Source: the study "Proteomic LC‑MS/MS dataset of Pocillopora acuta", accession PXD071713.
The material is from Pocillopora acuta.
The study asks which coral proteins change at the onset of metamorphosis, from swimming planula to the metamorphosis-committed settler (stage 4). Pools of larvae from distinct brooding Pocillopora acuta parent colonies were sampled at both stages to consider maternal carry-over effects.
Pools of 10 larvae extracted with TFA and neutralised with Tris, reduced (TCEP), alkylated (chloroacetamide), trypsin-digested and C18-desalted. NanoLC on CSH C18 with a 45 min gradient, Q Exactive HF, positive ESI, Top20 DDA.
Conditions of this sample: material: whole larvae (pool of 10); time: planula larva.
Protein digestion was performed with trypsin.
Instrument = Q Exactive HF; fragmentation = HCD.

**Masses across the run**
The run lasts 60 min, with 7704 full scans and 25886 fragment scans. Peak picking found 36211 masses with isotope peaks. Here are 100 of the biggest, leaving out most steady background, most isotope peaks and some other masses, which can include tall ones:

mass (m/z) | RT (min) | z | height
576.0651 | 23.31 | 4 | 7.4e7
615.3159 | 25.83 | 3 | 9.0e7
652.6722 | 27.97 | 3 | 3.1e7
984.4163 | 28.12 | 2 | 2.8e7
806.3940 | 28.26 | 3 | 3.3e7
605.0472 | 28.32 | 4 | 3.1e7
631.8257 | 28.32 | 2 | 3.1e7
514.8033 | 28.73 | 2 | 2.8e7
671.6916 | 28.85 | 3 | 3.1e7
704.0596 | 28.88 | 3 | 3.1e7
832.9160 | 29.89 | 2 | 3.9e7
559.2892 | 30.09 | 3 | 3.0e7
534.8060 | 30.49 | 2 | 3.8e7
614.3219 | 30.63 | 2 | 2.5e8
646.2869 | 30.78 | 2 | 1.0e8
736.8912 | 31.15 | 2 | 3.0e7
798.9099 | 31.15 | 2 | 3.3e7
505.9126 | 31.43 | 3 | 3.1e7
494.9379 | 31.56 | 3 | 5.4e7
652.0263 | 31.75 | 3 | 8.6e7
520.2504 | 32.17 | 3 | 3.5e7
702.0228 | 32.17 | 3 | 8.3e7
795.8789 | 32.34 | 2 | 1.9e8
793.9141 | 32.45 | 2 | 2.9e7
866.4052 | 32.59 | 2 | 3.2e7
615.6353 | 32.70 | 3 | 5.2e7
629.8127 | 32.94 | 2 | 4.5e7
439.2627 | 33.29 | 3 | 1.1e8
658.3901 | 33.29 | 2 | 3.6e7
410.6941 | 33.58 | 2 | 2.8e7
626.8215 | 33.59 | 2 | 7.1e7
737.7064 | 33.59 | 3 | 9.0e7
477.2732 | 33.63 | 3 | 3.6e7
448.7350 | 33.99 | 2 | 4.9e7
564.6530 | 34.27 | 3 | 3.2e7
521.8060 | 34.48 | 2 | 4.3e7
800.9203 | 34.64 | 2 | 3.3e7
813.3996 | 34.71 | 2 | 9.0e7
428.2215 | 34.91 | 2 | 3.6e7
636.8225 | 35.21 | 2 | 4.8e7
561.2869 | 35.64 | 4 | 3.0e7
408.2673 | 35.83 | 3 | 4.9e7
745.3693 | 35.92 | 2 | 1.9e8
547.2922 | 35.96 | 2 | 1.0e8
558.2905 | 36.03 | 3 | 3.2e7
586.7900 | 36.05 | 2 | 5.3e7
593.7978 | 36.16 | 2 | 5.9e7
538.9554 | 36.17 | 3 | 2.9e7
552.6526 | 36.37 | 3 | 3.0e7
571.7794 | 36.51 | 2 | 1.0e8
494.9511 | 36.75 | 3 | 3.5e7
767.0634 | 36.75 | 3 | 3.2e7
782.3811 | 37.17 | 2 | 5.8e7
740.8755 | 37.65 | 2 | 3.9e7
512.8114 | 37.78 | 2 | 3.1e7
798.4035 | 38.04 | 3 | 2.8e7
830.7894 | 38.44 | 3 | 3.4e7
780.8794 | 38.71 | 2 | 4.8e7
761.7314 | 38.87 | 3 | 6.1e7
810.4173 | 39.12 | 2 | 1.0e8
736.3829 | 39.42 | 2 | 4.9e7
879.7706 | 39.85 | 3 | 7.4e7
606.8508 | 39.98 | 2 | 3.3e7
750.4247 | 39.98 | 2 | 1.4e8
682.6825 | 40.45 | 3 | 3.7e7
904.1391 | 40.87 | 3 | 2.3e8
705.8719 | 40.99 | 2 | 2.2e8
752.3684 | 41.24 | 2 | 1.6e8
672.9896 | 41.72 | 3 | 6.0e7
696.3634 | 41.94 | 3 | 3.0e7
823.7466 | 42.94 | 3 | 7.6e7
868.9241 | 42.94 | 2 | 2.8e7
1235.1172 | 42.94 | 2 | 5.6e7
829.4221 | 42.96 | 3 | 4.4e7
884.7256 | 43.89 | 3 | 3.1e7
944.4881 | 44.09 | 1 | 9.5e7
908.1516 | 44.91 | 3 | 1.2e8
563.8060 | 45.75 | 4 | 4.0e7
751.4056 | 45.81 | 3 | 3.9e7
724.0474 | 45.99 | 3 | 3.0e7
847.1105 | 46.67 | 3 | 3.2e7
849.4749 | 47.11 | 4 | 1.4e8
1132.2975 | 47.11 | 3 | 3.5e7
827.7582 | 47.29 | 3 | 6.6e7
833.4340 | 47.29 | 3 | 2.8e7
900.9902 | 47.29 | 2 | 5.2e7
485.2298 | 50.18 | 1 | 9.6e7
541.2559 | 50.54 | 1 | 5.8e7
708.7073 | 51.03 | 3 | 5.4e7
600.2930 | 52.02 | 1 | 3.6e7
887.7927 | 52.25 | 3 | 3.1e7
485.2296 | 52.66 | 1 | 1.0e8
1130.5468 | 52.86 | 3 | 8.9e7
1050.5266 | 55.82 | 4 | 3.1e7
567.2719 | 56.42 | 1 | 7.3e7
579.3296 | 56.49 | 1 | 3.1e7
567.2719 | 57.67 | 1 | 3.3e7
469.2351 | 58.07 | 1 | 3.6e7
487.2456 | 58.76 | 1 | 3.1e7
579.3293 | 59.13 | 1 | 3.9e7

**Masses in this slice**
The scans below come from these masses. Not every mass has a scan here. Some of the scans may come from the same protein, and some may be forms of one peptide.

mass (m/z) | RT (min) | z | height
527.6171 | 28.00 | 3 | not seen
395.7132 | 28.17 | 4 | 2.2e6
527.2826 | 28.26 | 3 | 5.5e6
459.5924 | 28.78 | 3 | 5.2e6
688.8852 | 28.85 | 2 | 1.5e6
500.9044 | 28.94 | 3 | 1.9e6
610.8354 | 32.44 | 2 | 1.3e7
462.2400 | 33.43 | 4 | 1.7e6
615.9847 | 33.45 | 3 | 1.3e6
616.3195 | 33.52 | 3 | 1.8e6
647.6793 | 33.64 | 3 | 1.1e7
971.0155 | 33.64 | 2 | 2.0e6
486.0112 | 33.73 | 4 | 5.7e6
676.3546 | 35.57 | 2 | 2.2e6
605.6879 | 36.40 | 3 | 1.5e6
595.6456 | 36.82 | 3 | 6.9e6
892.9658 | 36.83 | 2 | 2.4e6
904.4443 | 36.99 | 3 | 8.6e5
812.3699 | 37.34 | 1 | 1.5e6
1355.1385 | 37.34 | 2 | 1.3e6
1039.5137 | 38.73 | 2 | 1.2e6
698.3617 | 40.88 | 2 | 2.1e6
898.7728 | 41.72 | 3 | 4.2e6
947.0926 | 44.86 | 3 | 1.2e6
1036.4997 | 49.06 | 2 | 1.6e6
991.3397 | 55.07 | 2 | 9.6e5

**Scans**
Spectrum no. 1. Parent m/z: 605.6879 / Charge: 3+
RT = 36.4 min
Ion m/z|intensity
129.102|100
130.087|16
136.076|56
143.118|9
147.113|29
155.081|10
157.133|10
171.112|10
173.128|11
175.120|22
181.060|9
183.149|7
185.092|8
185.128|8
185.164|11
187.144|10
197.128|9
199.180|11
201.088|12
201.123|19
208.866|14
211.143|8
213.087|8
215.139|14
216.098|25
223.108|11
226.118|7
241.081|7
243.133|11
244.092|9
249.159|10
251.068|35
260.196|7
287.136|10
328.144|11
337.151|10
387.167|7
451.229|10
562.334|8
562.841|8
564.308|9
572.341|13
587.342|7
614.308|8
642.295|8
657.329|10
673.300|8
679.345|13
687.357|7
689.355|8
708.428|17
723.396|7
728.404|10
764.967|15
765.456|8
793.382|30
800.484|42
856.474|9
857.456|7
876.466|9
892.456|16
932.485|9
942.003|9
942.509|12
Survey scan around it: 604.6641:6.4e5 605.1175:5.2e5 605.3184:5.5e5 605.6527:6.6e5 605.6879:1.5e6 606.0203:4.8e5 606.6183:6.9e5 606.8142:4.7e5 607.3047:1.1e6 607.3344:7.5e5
Interpretation: no confident match

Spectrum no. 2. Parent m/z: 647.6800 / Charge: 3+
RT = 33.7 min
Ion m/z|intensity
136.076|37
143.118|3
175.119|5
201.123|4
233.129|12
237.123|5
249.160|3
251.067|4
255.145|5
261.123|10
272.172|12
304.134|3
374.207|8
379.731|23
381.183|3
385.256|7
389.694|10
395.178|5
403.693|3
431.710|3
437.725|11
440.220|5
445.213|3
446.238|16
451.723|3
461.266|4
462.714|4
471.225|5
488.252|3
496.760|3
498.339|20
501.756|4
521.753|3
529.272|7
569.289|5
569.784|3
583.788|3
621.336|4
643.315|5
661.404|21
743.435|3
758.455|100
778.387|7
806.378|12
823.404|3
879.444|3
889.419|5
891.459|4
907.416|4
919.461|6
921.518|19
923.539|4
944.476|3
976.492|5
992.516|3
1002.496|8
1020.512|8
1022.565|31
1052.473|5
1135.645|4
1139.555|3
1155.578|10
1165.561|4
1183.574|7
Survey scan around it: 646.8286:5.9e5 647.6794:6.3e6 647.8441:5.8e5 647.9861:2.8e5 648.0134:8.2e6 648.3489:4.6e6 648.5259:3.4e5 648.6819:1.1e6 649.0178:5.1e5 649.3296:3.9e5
Interpretation: RKEDNYLTYPYLIPR (prob. 0.99)
Explained peaks:
y1	175.119
y2	272.172
y3	385.256
y4	498.339
y5	661.404
y6	758.455
y6^2	379.731
y7	921.518
y7^2	461.266
y8	1022.565
y9	1135.645
b4	529.272
b5	643.315
b6	806.378
b6^2	403.693
b7	919.461
b8	1020.512
b9	1183.574
y2-NH3	255.145
b6-NH3^2	395.178
b7-NH3^2	451.723
b8-H2O	1002.496
b8-H2O^2	501.756
b9-H2O	1165.561
a6	778.387
a8	992.516
a9	1155.578
internal-YP-CO	233.129
internal-YP	261.123
internal-PYL	374.207
imm. Y	136.076

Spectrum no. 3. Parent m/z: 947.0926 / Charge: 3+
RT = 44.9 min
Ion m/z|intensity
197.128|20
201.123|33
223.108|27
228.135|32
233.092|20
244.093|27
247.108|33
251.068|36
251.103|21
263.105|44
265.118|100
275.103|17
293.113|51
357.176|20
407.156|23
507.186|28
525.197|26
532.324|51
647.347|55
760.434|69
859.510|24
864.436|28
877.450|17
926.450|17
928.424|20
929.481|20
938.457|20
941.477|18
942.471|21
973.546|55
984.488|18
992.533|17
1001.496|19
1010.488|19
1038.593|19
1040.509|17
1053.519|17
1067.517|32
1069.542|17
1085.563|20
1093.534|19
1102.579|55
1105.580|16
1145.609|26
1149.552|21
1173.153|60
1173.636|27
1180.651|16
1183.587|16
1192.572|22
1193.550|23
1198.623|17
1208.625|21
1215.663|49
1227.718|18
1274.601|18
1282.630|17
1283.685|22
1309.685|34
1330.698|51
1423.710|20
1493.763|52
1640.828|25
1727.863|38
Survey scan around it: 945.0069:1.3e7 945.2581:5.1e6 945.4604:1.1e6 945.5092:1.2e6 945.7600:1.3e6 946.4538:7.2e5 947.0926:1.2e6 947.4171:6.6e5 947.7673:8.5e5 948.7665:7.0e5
Interpretation: EYYSYNEYSFYDLENVIDATGKR (prob. 0.99)
Explained peaks:
y5	532.324
y6	647.347
y7	760.434
y8	859.510
y9	973.546
y10	1102.579
y11	1215.663
y12	1330.698
y13	1493.763
y14	1640.828
y15	1727.863
y15^2	864.436
y17^2	1010.488
y18^2	1067.517
y20^2	1192.572
b2	293.113
y10-NH3	1085.563
y17-H2O^2	1001.496
b2-H2O	275.103
b4-H2O	525.197
a2	265.118
internal-YS-CO	223.108
internal-YS-H2O	233.092
internal-NE	244.093
internal-YS	251.103
internal-LEN	357.176
internal-YNE	407.156

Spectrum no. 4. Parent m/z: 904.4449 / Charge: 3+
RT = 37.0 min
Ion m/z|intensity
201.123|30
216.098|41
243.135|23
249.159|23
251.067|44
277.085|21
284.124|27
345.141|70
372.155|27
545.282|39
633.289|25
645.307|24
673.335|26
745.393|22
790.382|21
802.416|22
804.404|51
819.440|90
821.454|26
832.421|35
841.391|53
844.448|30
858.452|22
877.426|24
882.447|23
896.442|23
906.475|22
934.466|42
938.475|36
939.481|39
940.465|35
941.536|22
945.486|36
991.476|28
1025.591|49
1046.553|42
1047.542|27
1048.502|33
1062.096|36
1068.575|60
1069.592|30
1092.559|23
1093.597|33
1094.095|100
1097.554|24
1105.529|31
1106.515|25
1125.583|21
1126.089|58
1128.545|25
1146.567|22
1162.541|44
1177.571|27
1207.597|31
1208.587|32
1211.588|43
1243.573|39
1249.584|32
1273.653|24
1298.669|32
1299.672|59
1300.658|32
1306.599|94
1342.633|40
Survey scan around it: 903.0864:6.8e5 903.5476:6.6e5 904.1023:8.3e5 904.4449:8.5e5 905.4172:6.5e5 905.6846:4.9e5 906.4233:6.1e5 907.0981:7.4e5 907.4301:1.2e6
Interpretation: EM[+15.9949]IIELVTGSSNIGSGGGGGGFQGQGQR at M+2 (prob. 0.85)
Explained peaks:
y5	545.282
y6	673.335
y8	877.426
y9	934.466
y10	991.476
y11	1048.502
y12	1105.529
y13	1162.541
y14	1249.584
y15	1306.599
b2	277.085
b6	745.393
b7	844.448
b8	945.486
y26-NH3^2	1208.587
b3-H2O	372.155

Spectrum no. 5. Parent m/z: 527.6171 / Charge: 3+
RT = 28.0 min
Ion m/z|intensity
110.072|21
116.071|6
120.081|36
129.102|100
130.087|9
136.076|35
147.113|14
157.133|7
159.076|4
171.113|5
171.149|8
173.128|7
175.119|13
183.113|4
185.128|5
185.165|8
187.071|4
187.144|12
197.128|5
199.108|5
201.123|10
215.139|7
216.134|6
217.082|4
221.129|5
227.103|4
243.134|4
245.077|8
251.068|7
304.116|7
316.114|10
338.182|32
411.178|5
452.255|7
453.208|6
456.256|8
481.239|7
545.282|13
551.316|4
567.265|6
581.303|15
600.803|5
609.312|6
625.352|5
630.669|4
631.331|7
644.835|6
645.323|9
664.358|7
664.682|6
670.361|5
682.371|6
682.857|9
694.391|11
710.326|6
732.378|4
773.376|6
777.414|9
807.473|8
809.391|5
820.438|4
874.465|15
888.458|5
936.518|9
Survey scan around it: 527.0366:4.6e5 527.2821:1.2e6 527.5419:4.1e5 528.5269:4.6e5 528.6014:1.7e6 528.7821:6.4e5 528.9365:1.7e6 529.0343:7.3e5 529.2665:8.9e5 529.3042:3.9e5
Interpretation: SKDEALEIIKDYR at M+1 (prob. 0.99)
Explained peaks:
y1	175.119
y2	338.182
y3	453.208
y4	581.303
y5	694.391
y6	807.473
y7	936.518
y10^2	625.352
y11^2	682.857
b2	216.134
b7	773.376
b2-NH3	199.108
internal-DEA	316.114
imm. Y	136.076

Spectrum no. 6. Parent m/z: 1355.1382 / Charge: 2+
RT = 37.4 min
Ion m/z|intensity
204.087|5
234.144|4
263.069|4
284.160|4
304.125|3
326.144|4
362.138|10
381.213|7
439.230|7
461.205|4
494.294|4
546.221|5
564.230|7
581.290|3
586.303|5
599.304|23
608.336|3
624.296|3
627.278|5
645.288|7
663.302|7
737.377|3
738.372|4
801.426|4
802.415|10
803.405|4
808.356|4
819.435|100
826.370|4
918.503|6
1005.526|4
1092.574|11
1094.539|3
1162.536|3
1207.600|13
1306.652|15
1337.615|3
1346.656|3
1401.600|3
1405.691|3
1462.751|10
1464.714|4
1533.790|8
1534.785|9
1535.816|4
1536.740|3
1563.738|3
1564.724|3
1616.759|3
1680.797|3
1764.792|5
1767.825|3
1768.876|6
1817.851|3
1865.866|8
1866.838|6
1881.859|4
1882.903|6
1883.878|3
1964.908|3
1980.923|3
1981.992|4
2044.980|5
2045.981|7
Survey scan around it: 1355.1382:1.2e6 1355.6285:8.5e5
Interpretation: EM[+15.9949]IIELVTGSSNIGSGGGGGGFQGQGQR (prob. 0.60); GNDGFPGVTGDKGDTGATGPPGPRGDPGR (prob. 0.10)
Explained peaks (top candidate):
y13	1162.536
y20	1764.792
y21	1865.866
y22	1964.908
y15-NH3^2	645.288
b20-CH4SO	1768.876
parent-NH3^2	1346.656

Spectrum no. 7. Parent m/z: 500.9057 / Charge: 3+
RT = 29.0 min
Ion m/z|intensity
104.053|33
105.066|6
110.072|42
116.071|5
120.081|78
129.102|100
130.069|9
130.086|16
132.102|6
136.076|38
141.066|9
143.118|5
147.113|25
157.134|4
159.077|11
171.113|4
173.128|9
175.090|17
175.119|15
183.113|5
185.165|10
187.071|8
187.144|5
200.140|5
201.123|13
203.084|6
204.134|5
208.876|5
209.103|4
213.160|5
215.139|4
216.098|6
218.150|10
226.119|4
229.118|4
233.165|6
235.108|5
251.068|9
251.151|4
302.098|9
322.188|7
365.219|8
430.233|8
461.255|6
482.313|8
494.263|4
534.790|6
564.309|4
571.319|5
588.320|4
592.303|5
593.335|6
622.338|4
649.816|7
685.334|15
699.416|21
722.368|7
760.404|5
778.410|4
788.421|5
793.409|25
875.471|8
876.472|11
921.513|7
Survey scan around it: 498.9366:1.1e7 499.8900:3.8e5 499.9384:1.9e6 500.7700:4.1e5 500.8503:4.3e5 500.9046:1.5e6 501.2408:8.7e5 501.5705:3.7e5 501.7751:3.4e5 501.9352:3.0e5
Interpretation: MADDFKAEVEFAK (prob. 0.99)
Explained peaks:
y1	147.113
y2	218.150
y3	365.219
y3^2	183.113
y4	494.263
y5	593.335
y6	722.368
y7	793.409
y8^2	461.255
y9^2	534.790
y10^2	592.303
y11^2	649.816
y12^2	685.334
b2	203.084
y1-H2O	129.102
y1-NH3	130.086
y2-H2O	200.140
y2-NH3	201.123
a2	175.090
internal-ADD	302.098
imm. M	104.053
imm. F	120.081

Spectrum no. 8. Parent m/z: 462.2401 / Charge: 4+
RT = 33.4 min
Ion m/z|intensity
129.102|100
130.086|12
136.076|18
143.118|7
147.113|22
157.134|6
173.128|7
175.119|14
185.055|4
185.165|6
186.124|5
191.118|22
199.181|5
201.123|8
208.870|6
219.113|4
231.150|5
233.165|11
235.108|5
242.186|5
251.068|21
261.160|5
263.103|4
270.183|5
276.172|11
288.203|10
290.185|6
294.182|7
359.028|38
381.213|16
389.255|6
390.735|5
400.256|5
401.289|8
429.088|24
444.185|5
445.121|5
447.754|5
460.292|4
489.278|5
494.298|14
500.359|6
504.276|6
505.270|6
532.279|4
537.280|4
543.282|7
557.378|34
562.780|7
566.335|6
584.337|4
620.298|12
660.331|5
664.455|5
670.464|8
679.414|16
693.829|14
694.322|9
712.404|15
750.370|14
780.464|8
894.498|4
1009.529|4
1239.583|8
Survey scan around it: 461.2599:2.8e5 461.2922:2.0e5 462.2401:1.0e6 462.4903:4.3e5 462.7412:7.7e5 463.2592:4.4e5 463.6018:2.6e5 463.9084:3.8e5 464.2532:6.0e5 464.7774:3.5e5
Interpretation: AFKLFDDDNTGKISFK (prob. 0.99)
Explained peaks:
y1	147.113
y2	294.182
y3	381.213
y4	494.298
y6	679.414
y7	780.464
y7^2	390.735
y8	894.498
y8^2	447.754
y9	1009.529
y9^2	505.270
y10^2	562.780
y11	1239.583
y11^2	620.298
y12^2	693.829
y13^2	750.370
y14^3	543.282
b2	219.113
b4	460.292
y1-H2O	129.102
y1-NH3	130.086
y2-H2O	276.172
a2	191.118
internal-FKL	389.255
internal-TGKI	400.256

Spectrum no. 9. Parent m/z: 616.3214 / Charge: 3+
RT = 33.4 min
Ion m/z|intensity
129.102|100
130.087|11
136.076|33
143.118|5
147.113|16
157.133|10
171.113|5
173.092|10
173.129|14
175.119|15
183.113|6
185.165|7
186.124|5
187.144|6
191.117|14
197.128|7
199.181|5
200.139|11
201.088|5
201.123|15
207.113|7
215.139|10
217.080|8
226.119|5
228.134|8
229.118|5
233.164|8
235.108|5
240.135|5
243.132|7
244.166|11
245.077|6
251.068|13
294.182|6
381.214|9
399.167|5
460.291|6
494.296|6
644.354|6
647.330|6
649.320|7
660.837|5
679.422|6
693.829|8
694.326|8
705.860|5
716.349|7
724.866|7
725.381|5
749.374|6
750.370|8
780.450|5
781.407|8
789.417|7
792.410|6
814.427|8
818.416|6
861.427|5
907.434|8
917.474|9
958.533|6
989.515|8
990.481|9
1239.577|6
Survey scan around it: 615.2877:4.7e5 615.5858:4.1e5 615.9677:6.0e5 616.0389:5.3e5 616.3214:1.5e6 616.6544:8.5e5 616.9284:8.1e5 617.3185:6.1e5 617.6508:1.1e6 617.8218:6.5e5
Interpretation: AFKLFDDDNTGKISFK at M+1 (prob. 0.99)
Explained peaks:
y1	147.113
y2	294.182
y3	381.214
y4	494.296
y6	679.422
y7	780.450
y11	1239.577
y12^2	693.829
y13^2	750.370
y14^2	814.427
b4	460.291
y1-H2O	129.102
y1-NH3	130.087
b13-NH3^2	724.866
a2	191.117
y12^2 iso1	694.326

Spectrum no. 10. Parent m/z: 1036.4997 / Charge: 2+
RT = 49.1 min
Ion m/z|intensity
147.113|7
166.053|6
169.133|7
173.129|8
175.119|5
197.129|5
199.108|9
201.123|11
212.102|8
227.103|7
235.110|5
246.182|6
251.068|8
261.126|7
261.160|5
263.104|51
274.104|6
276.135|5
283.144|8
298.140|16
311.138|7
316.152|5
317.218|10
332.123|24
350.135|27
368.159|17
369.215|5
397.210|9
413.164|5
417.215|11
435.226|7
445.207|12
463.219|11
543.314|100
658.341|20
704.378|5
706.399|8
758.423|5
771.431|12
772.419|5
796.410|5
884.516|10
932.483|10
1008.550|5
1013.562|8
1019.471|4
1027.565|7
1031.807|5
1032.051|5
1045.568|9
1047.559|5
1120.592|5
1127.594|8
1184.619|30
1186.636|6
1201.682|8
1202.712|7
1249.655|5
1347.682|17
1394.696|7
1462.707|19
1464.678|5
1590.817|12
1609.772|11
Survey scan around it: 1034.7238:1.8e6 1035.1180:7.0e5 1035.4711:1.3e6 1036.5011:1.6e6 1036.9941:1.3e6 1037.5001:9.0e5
Interpretation: FDSLFDYGNELLDPEAVK (prob. 0.99)
Explained peaks:
y1	147.113
y2	246.182
y3	317.218
y5	543.314
y6	658.341
y7	771.431
y8	884.516
y9	1013.562
y10	1127.594
y11	1184.619
y12	1347.682
y13	1462.707
y14	1609.772
b2	263.104
b3	350.135
b4	463.219
b3-H2O	332.123
b4-H2O	445.207
a2	235.110
a4	435.226
internal-SL-CO	173.129
internal-PE-CO	199.108
internal-SL	201.123
internal-PE	227.103
internal-LF	261.160
internal-PEA	298.140
internal-DSL	316.152
internal-PEAV	397.210

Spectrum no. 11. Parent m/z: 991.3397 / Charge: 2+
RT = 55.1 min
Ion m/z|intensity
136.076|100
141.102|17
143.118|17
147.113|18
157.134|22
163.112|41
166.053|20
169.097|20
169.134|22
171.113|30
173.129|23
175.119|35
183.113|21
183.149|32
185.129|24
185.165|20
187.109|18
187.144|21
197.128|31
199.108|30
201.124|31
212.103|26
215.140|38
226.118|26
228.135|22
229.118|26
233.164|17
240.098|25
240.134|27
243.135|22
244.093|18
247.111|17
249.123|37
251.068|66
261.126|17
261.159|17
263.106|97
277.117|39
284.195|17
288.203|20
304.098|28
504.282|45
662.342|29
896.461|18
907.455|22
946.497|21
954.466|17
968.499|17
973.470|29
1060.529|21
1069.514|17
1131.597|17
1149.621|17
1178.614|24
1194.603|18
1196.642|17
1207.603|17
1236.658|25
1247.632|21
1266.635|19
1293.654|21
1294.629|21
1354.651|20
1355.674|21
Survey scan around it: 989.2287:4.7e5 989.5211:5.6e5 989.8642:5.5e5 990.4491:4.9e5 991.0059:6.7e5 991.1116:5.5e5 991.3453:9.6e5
Interpretation: no confident match

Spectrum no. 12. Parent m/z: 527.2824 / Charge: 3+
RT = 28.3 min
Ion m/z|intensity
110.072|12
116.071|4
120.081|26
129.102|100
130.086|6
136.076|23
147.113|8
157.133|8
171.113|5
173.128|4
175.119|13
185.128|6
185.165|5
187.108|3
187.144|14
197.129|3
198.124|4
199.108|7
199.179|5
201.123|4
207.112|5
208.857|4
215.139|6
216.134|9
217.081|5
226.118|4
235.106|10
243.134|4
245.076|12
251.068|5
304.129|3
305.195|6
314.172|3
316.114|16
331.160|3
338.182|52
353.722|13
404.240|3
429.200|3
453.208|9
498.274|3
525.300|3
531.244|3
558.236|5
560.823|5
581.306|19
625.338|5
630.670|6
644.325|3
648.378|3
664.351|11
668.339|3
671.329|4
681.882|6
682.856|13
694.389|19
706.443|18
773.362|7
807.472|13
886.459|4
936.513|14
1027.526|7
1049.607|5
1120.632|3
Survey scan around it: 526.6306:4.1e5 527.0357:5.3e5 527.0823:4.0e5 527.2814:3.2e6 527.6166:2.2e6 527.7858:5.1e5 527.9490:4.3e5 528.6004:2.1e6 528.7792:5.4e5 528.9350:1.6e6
Interpretation: SKDEALEIIKDYR (prob. 0.99)
Explained peaks:
y1	175.119
y2	338.182
y3	453.208
y4	581.306
y5	694.389
y6	807.472
y6^2	404.240
y7	936.513
y8	1049.607
y8^2	525.300
y9	1120.632
y9^2	560.823
y10^2	625.338
y11^2	682.856
y12^3	498.274
b2	216.134
b3	331.160
b5	531.244
b6	644.325
b7	773.362
b8	886.459
b2-H2O	198.124
b2-NH3	199.108
internal-EAL	314.172
internal-DEA	316.114
internal-DEAL	429.200
imm. Y	136.076

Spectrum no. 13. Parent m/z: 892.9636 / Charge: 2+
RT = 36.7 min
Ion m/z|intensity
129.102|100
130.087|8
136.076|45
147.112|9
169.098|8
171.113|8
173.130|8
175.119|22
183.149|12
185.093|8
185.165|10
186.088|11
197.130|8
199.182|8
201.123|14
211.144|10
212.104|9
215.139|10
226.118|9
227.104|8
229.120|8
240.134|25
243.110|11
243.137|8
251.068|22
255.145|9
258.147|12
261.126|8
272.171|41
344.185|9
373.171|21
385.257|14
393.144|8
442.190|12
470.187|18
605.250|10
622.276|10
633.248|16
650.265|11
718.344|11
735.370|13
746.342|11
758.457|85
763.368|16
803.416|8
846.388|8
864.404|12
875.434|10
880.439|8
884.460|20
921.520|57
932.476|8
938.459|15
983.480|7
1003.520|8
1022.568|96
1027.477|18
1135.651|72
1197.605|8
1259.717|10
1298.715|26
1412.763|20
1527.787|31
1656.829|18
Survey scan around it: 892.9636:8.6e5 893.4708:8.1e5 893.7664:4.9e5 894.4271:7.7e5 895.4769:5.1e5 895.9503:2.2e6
Against scan 2, the neutral mass is about 156.11 Da lighter. Recurring here: scan 2's y1, y2, y3, y6, y7, y8 and y9. Shifted by that mass: that scan's b4 to 373.171 (b3 here), b7 to 763.368 (b6 here), b8 to 864.404 (b7 here), b9 to 1027.477 (b8 here).
Interpretation: KEDNYLTYPYLIPR (prob. 0.99)
Explained peaks:
y1	175.119
y2	272.171
y3	385.257
y6	758.457
y7	921.520
y8	1022.568
y9	1135.651
y10	1298.715
y11	1412.763
y12	1527.787
y13	1656.829
b2	258.147
b3	373.171
b6	763.368
b7	864.404
b8	1027.477
y2-NH3	255.145
b2-H2O	240.134
b4-NH3	470.187
b5-NH3	633.248
b6-NH3	746.342
a6	735.370
parent-NH3^2	884.460
internal-IP-CO	183.149
internal-LT-H2O	197.130
internal-IP	211.144
internal-LT	215.139
internal-YP	261.126
imm. Y	136.076

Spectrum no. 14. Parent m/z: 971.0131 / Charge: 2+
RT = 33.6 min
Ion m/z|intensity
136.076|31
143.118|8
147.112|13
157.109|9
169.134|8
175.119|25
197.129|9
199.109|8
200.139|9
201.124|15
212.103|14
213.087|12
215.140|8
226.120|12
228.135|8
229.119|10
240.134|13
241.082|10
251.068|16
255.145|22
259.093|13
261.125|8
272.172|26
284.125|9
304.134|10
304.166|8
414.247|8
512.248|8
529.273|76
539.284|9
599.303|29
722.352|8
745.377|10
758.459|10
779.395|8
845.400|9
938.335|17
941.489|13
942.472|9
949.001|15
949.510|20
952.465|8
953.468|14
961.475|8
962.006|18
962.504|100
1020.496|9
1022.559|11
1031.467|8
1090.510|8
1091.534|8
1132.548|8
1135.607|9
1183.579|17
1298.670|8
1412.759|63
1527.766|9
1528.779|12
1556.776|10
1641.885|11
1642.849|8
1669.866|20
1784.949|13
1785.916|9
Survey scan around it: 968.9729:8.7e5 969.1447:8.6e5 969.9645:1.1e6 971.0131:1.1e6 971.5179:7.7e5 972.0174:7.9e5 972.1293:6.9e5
Same neutral mass as scan 2, in a different charge state and at about the same time. The peaks in common include scan 2's b4, b8, b9, y1, y2, y6 and y8.
Interpretation: RKEDNYLTYPYLIPR (prob. 0.99)
Explained peaks:
y1	175.119
y2	272.172
y6	758.459
y8	1022.559
y11	1412.759
y12	1527.766
y14	1784.949
b3	414.247
b4	529.273
b8	1020.496
b9	1183.579
b11^2	722.352
b12	1556.776
b13	1669.866
y1-H2O	157.109
y2-NH3	255.145
b4-NH3	512.248
a12	1528.779
parent-H2O^2	962.006
parent-NH3^2	962.504
internal-LT-H2O	197.129
internal-LT	215.140
internal-YP	261.125
imm. Y	136.076

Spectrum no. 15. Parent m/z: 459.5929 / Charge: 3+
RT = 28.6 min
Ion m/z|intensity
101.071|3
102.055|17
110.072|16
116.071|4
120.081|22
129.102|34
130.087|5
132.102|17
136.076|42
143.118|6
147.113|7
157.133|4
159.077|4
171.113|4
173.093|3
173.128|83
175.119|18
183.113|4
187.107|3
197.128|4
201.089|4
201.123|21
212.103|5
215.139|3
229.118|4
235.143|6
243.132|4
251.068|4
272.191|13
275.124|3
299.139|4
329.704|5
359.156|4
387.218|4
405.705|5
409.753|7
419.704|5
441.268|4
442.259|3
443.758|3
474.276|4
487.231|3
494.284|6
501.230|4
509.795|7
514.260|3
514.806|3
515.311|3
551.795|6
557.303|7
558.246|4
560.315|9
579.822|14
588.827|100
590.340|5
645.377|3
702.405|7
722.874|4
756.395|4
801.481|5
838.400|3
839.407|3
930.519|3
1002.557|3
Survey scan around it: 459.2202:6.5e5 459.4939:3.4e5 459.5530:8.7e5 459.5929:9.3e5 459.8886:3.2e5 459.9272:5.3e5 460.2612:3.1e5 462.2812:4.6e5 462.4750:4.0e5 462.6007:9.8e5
Interpretation: SLGTAEVIFQRR (prob. 0.99)
Explained peaks:
y1	175.119
y6^2	409.753
y7^2	474.276
y8^2	509.795
y9^2	560.315
y10^2	588.827
y11^2	645.377
b2	201.123
y3-H2O	441.268
y5-NH3	702.405
y6-NH3	801.481
y7-NH3	930.519
y10-H2O^2	579.822
b2-H2O	183.113
a2	173.128
internal-LG-CO	143.118
internal-GT	159.077
internal-LG	171.113
internal-TA	173.093
internal-AE	201.089
internal-EV	229.118
internal-GTAE	359.156
imm. Q	101.071
imm. E	102.055
imm. F	120.081

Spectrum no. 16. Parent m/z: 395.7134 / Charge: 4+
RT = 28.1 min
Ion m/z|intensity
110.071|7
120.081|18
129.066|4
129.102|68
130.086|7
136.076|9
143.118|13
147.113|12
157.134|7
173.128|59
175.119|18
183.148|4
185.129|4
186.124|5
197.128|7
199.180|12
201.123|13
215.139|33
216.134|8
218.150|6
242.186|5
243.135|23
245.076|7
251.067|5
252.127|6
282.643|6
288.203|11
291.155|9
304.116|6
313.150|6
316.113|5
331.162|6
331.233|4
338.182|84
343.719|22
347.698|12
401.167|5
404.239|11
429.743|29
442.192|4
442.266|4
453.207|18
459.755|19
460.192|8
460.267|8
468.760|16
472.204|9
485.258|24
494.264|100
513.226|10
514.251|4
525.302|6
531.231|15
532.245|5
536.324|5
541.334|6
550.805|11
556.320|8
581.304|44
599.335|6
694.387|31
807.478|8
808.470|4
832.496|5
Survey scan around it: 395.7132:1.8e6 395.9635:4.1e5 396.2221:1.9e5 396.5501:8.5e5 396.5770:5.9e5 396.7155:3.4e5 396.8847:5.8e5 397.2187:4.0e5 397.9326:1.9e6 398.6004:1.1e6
Same neutral mass as scan 12, in a different charge state and at about the same time. Recurring here: scan 12's y1, y2, y3, y4, y5, y6, y6^2 and y8^2.
Interpretation: SKDEALEIIKDYR (prob. 0.99)
Explained peaks:
y1	175.119
y2	338.182
y3	453.207
y4	581.304
y4^2	291.155
y5	694.387
y5^2	347.698
y6	807.478
y6^2	404.239
y7^2	468.760
y8^2	525.302
b2	216.134
b3	331.162
y4-NH3^2	282.643
y7-H2O^2	459.755
b3-H2O	313.150
b4-H2O	442.192
b5-H2O	513.226
internal-DEA	316.113
imm. Y	136.076

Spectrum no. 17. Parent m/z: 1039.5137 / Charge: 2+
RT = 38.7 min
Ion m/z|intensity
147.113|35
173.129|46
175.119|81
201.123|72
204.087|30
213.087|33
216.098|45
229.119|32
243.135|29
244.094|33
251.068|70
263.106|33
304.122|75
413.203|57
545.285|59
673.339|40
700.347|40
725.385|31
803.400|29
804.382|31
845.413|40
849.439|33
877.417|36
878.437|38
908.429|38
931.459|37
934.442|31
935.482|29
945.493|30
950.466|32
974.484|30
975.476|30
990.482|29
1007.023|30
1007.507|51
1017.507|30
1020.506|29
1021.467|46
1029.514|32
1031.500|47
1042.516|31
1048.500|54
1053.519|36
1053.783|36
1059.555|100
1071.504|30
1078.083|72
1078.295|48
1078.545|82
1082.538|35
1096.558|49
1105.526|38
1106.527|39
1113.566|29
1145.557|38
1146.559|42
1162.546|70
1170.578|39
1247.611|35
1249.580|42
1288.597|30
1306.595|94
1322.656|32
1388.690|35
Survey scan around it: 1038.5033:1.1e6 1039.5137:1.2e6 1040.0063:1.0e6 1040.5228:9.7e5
Interpretation: LVTGSSNIGSGGGGGGFQGQGQR (prob. 0.90)
Explained peaks:
y1	175.119
y6	673.339
y8	877.417
y9	934.442
y11	1048.500
y12	1105.526
y13	1162.546
y14	1249.580
y15	1306.595
b6	545.285
y15-H2O	1288.597
y12 iso1	1106.527

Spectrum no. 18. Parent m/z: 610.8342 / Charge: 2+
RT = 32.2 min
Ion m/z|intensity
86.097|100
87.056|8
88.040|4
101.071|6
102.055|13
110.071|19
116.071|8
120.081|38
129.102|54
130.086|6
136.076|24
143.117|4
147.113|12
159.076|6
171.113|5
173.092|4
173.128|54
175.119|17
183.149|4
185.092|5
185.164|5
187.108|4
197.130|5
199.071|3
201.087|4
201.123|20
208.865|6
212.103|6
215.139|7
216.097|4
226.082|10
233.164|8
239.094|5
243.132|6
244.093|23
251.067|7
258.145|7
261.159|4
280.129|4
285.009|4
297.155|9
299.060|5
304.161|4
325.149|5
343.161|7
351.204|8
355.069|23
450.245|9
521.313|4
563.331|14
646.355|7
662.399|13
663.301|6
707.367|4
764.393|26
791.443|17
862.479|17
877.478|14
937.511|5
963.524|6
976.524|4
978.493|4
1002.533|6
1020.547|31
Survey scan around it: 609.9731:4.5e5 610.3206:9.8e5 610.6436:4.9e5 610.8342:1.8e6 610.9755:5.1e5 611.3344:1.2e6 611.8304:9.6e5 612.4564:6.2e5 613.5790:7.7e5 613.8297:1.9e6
Interpretation: SLGTAEVIFQR (prob. 0.99)
Explained peaks:
y1	175.119
y3	450.245
y4	563.331
y5	662.399
y6	791.443
y7	862.479
y8	963.524
y9	1020.547
b2	201.123
b3	258.145
y9-H2O	1002.533
a2	173.128
internal-LG-CO	143.117
internal-GT	159.076
internal-LG	171.113
internal-TA	173.092
internal-AE	201.087
internal-IF-CO	233.164
internal-IF	261.159
imm. L/I	86.097
imm. Q	101.071
imm. E	102.055
imm. F	120.081
Probable co-eluting peptide: ENVLGGEGIGFK (2+), giving y1 147.113, b2 244.093, b3 343.161, y3 351.204, y8 764.393, y9 877.478

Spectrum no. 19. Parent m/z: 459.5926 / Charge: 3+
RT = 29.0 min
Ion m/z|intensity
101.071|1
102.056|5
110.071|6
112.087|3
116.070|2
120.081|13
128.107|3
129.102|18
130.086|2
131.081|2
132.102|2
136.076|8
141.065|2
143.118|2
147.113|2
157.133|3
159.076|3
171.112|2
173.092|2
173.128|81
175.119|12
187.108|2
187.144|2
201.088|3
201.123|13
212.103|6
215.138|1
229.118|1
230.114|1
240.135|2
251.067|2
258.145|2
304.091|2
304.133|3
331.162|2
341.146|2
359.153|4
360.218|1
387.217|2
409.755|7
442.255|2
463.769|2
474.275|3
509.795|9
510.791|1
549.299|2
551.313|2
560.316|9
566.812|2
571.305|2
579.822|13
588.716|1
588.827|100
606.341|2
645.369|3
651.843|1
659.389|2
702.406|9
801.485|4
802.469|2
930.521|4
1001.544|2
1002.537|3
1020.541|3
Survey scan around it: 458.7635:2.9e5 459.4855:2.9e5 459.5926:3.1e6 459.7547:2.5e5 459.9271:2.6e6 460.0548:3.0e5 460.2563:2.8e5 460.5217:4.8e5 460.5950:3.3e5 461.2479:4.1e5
The same precursor as scan 15 and at about the same time. Recurring here: scan 15's b2, y1, y6^2, y7^2, y8^2, y9^2, y10^2 and y11^2.
Interpretation: SLGTAEVIFQRR (prob. 0.99)
Explained peaks:
y1	175.119
y4	606.341
y5^2	360.218
y6^2	409.755
y7^2	474.275
y8^2	509.795
y9^2	560.316
y10^2	588.827
y11^2	645.369
b2	201.123
b3	258.145
y3-NH3	442.255
y5-NH3	702.406
y7-NH3	930.521
y8-NH3	1001.544
y9-H2O^2	551.313
y10-H2O^2	579.822
b3-H2O	240.135
a2	173.128
internal-GT-CO	131.081
internal-GT-H2O	141.065
internal-LG-CO	143.118
internal-GT	159.076
internal-LG	171.112
internal-TA	173.092
internal-AE	201.088
internal-GTA-H2O	212.103
internal-EV	229.118
internal-GTA	230.114
internal-GTAE	359.153
imm. Q	101.071
imm. E	102.056
imm. R-NH3	112.087
imm. F	120.081

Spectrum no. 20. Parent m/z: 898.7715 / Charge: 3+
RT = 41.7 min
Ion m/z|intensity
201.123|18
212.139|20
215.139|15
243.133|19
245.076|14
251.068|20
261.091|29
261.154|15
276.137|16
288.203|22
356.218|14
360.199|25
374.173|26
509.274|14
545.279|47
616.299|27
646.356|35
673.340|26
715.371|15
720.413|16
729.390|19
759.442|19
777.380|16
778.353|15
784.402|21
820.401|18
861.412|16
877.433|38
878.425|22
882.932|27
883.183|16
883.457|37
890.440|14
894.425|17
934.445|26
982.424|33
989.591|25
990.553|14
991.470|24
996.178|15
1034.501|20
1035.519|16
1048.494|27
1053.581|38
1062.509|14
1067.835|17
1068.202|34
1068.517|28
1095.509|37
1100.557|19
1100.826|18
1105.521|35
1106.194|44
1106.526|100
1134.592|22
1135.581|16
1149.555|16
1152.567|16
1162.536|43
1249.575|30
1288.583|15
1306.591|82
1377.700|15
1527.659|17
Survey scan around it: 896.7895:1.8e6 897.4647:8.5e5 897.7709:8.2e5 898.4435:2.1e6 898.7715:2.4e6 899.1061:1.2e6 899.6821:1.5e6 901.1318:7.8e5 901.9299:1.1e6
Interpretation: EMIIELVTGSSNIGSGGGGGGFQGQGQR at M+1 (prob. 0.90)
Explained peaks:
y3	360.199
y5	545.279
y6	673.340
y7	820.401
y8	877.433
y9	934.445
y10	991.470
y11	1048.494
y12	1105.521
y13	1162.536
y14	1249.575
y15	1306.591
b2	261.091
b3	374.173
b5	616.299
b6	729.390
y15-H2O	1288.583
y24-NH3^2	1095.509
internal-IIE	356.218
y12 iso1	1106.526

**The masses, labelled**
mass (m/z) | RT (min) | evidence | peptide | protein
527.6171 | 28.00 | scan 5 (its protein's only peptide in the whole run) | SKDEALEIIKDYR at M+1 | Peptidyl-prolyl cis-trans isomerase (A0A3M6TIY1) (rests on one peptide)
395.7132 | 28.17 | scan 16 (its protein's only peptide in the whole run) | SKDEALEIIKDYR | Peptidyl-prolyl cis-trans isomerase (A0A3M6TIY1) (rests on one peptide)
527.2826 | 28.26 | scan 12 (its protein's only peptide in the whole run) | SKDEALEIIKDYR | Peptidyl-prolyl cis-trans isomerase (A0A3M6TIY1) (rests on one peptide)
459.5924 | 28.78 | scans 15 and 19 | SLGTAEVIFQRR | RRM domain-containing protein (A0AAU9X6E0)
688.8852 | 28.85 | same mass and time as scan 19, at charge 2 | SLGTAEVIFQRR | RRM domain-containing protein (A0AAU9X6E0)
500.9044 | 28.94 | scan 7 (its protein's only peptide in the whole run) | MADDFKAEVEFAK | Thioredoxin domain-containing protein (A0A3M6TDS3) (rests on one peptide)
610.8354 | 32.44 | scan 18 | SLGTAEVIFQR | RRM domain-containing protein (A0AAU9X6E0)
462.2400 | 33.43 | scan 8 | AFKLFDDDNTGKISFK | EF-hand domain-containing protein (A0A3M6U873)
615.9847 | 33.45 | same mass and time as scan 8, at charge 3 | AFKLFDDDNTGKISFK | EF-hand domain-containing protein (A0A3M6U873)
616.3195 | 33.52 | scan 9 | AFKLFDDDNTGKISFK at M+1 | EF-hand domain-containing protein (A0A3M6U873)
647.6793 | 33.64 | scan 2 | RKEDNYLTYPYLIPR | Lipoxygenase domain-containing protein (A0AAU9X1T8)
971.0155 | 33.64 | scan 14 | RKEDNYLTYPYLIPR | Lipoxygenase domain-containing protein (A0AAU9X1T8)
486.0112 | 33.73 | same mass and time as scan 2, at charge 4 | RKEDNYLTYPYLIPR | Lipoxygenase domain-containing protein (A0AAU9X1T8)
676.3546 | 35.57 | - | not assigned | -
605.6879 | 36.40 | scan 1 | not assigned | -
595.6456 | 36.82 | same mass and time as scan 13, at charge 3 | KEDNYLTYPYLIPR | Lipoxygenase domain-containing protein (A0AAU9X1T8)
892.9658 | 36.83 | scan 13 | KEDNYLTYPYLIPR | Lipoxygenase domain-containing protein (A0AAU9X1T8)
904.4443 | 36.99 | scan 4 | EM[+15.9949]IIELVTGSSNIGSGGGGGGFQGQGQR at M+2 | RRM domain-containing protein (A0AAU9X6E0)
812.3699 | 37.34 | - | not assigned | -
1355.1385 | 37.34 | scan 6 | EM[+15.9949]IIELVTGSSNIGSGGGGGGFQGQGQR (uncertain) | RRM domain-containing protein (A0AAU9X6E0), if the peptide is right
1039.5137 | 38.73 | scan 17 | LVTGSSNIGSGGGGGGFQGQGQR | RRM domain-containing protein (A0AAU9X6E0)
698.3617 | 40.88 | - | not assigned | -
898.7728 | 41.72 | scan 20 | EMIIELVTGSSNIGSGGGGGGFQGQGQR at M+1 | RRM domain-containing protein (A0AAU9X6E0)
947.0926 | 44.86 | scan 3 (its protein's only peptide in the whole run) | EYYSYNEYSFYDLENVIDATGKR | Uncharacterized protein (A0A3M6TVG1) (rests on one peptide)
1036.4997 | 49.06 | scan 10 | FDSLFDYGNELLDPEAVK | Lipoxygenase domain-containing protein (A0AAU9X1T8)
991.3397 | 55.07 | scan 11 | not assigned | -

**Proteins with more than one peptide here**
- Scans 2, 10, 13 and 14: 3 peptides of Lipoxygenase domain-containing protein (PMEA_00015756, A0AAU9X1T8, Pocillopora meandrina). These scans cover residues 526-543 and 567-581 of its 589 residues.
- Scans 4, 15, 17, 18, 19 and 20: 4 peptides of RRM domain-containing protein (PMEA_00018001, A0AAU9X6E0, Pocillopora meandrina). These scans cover residues 131-142 and 161-188 of its 246 residues. Scan 6 may belong here too.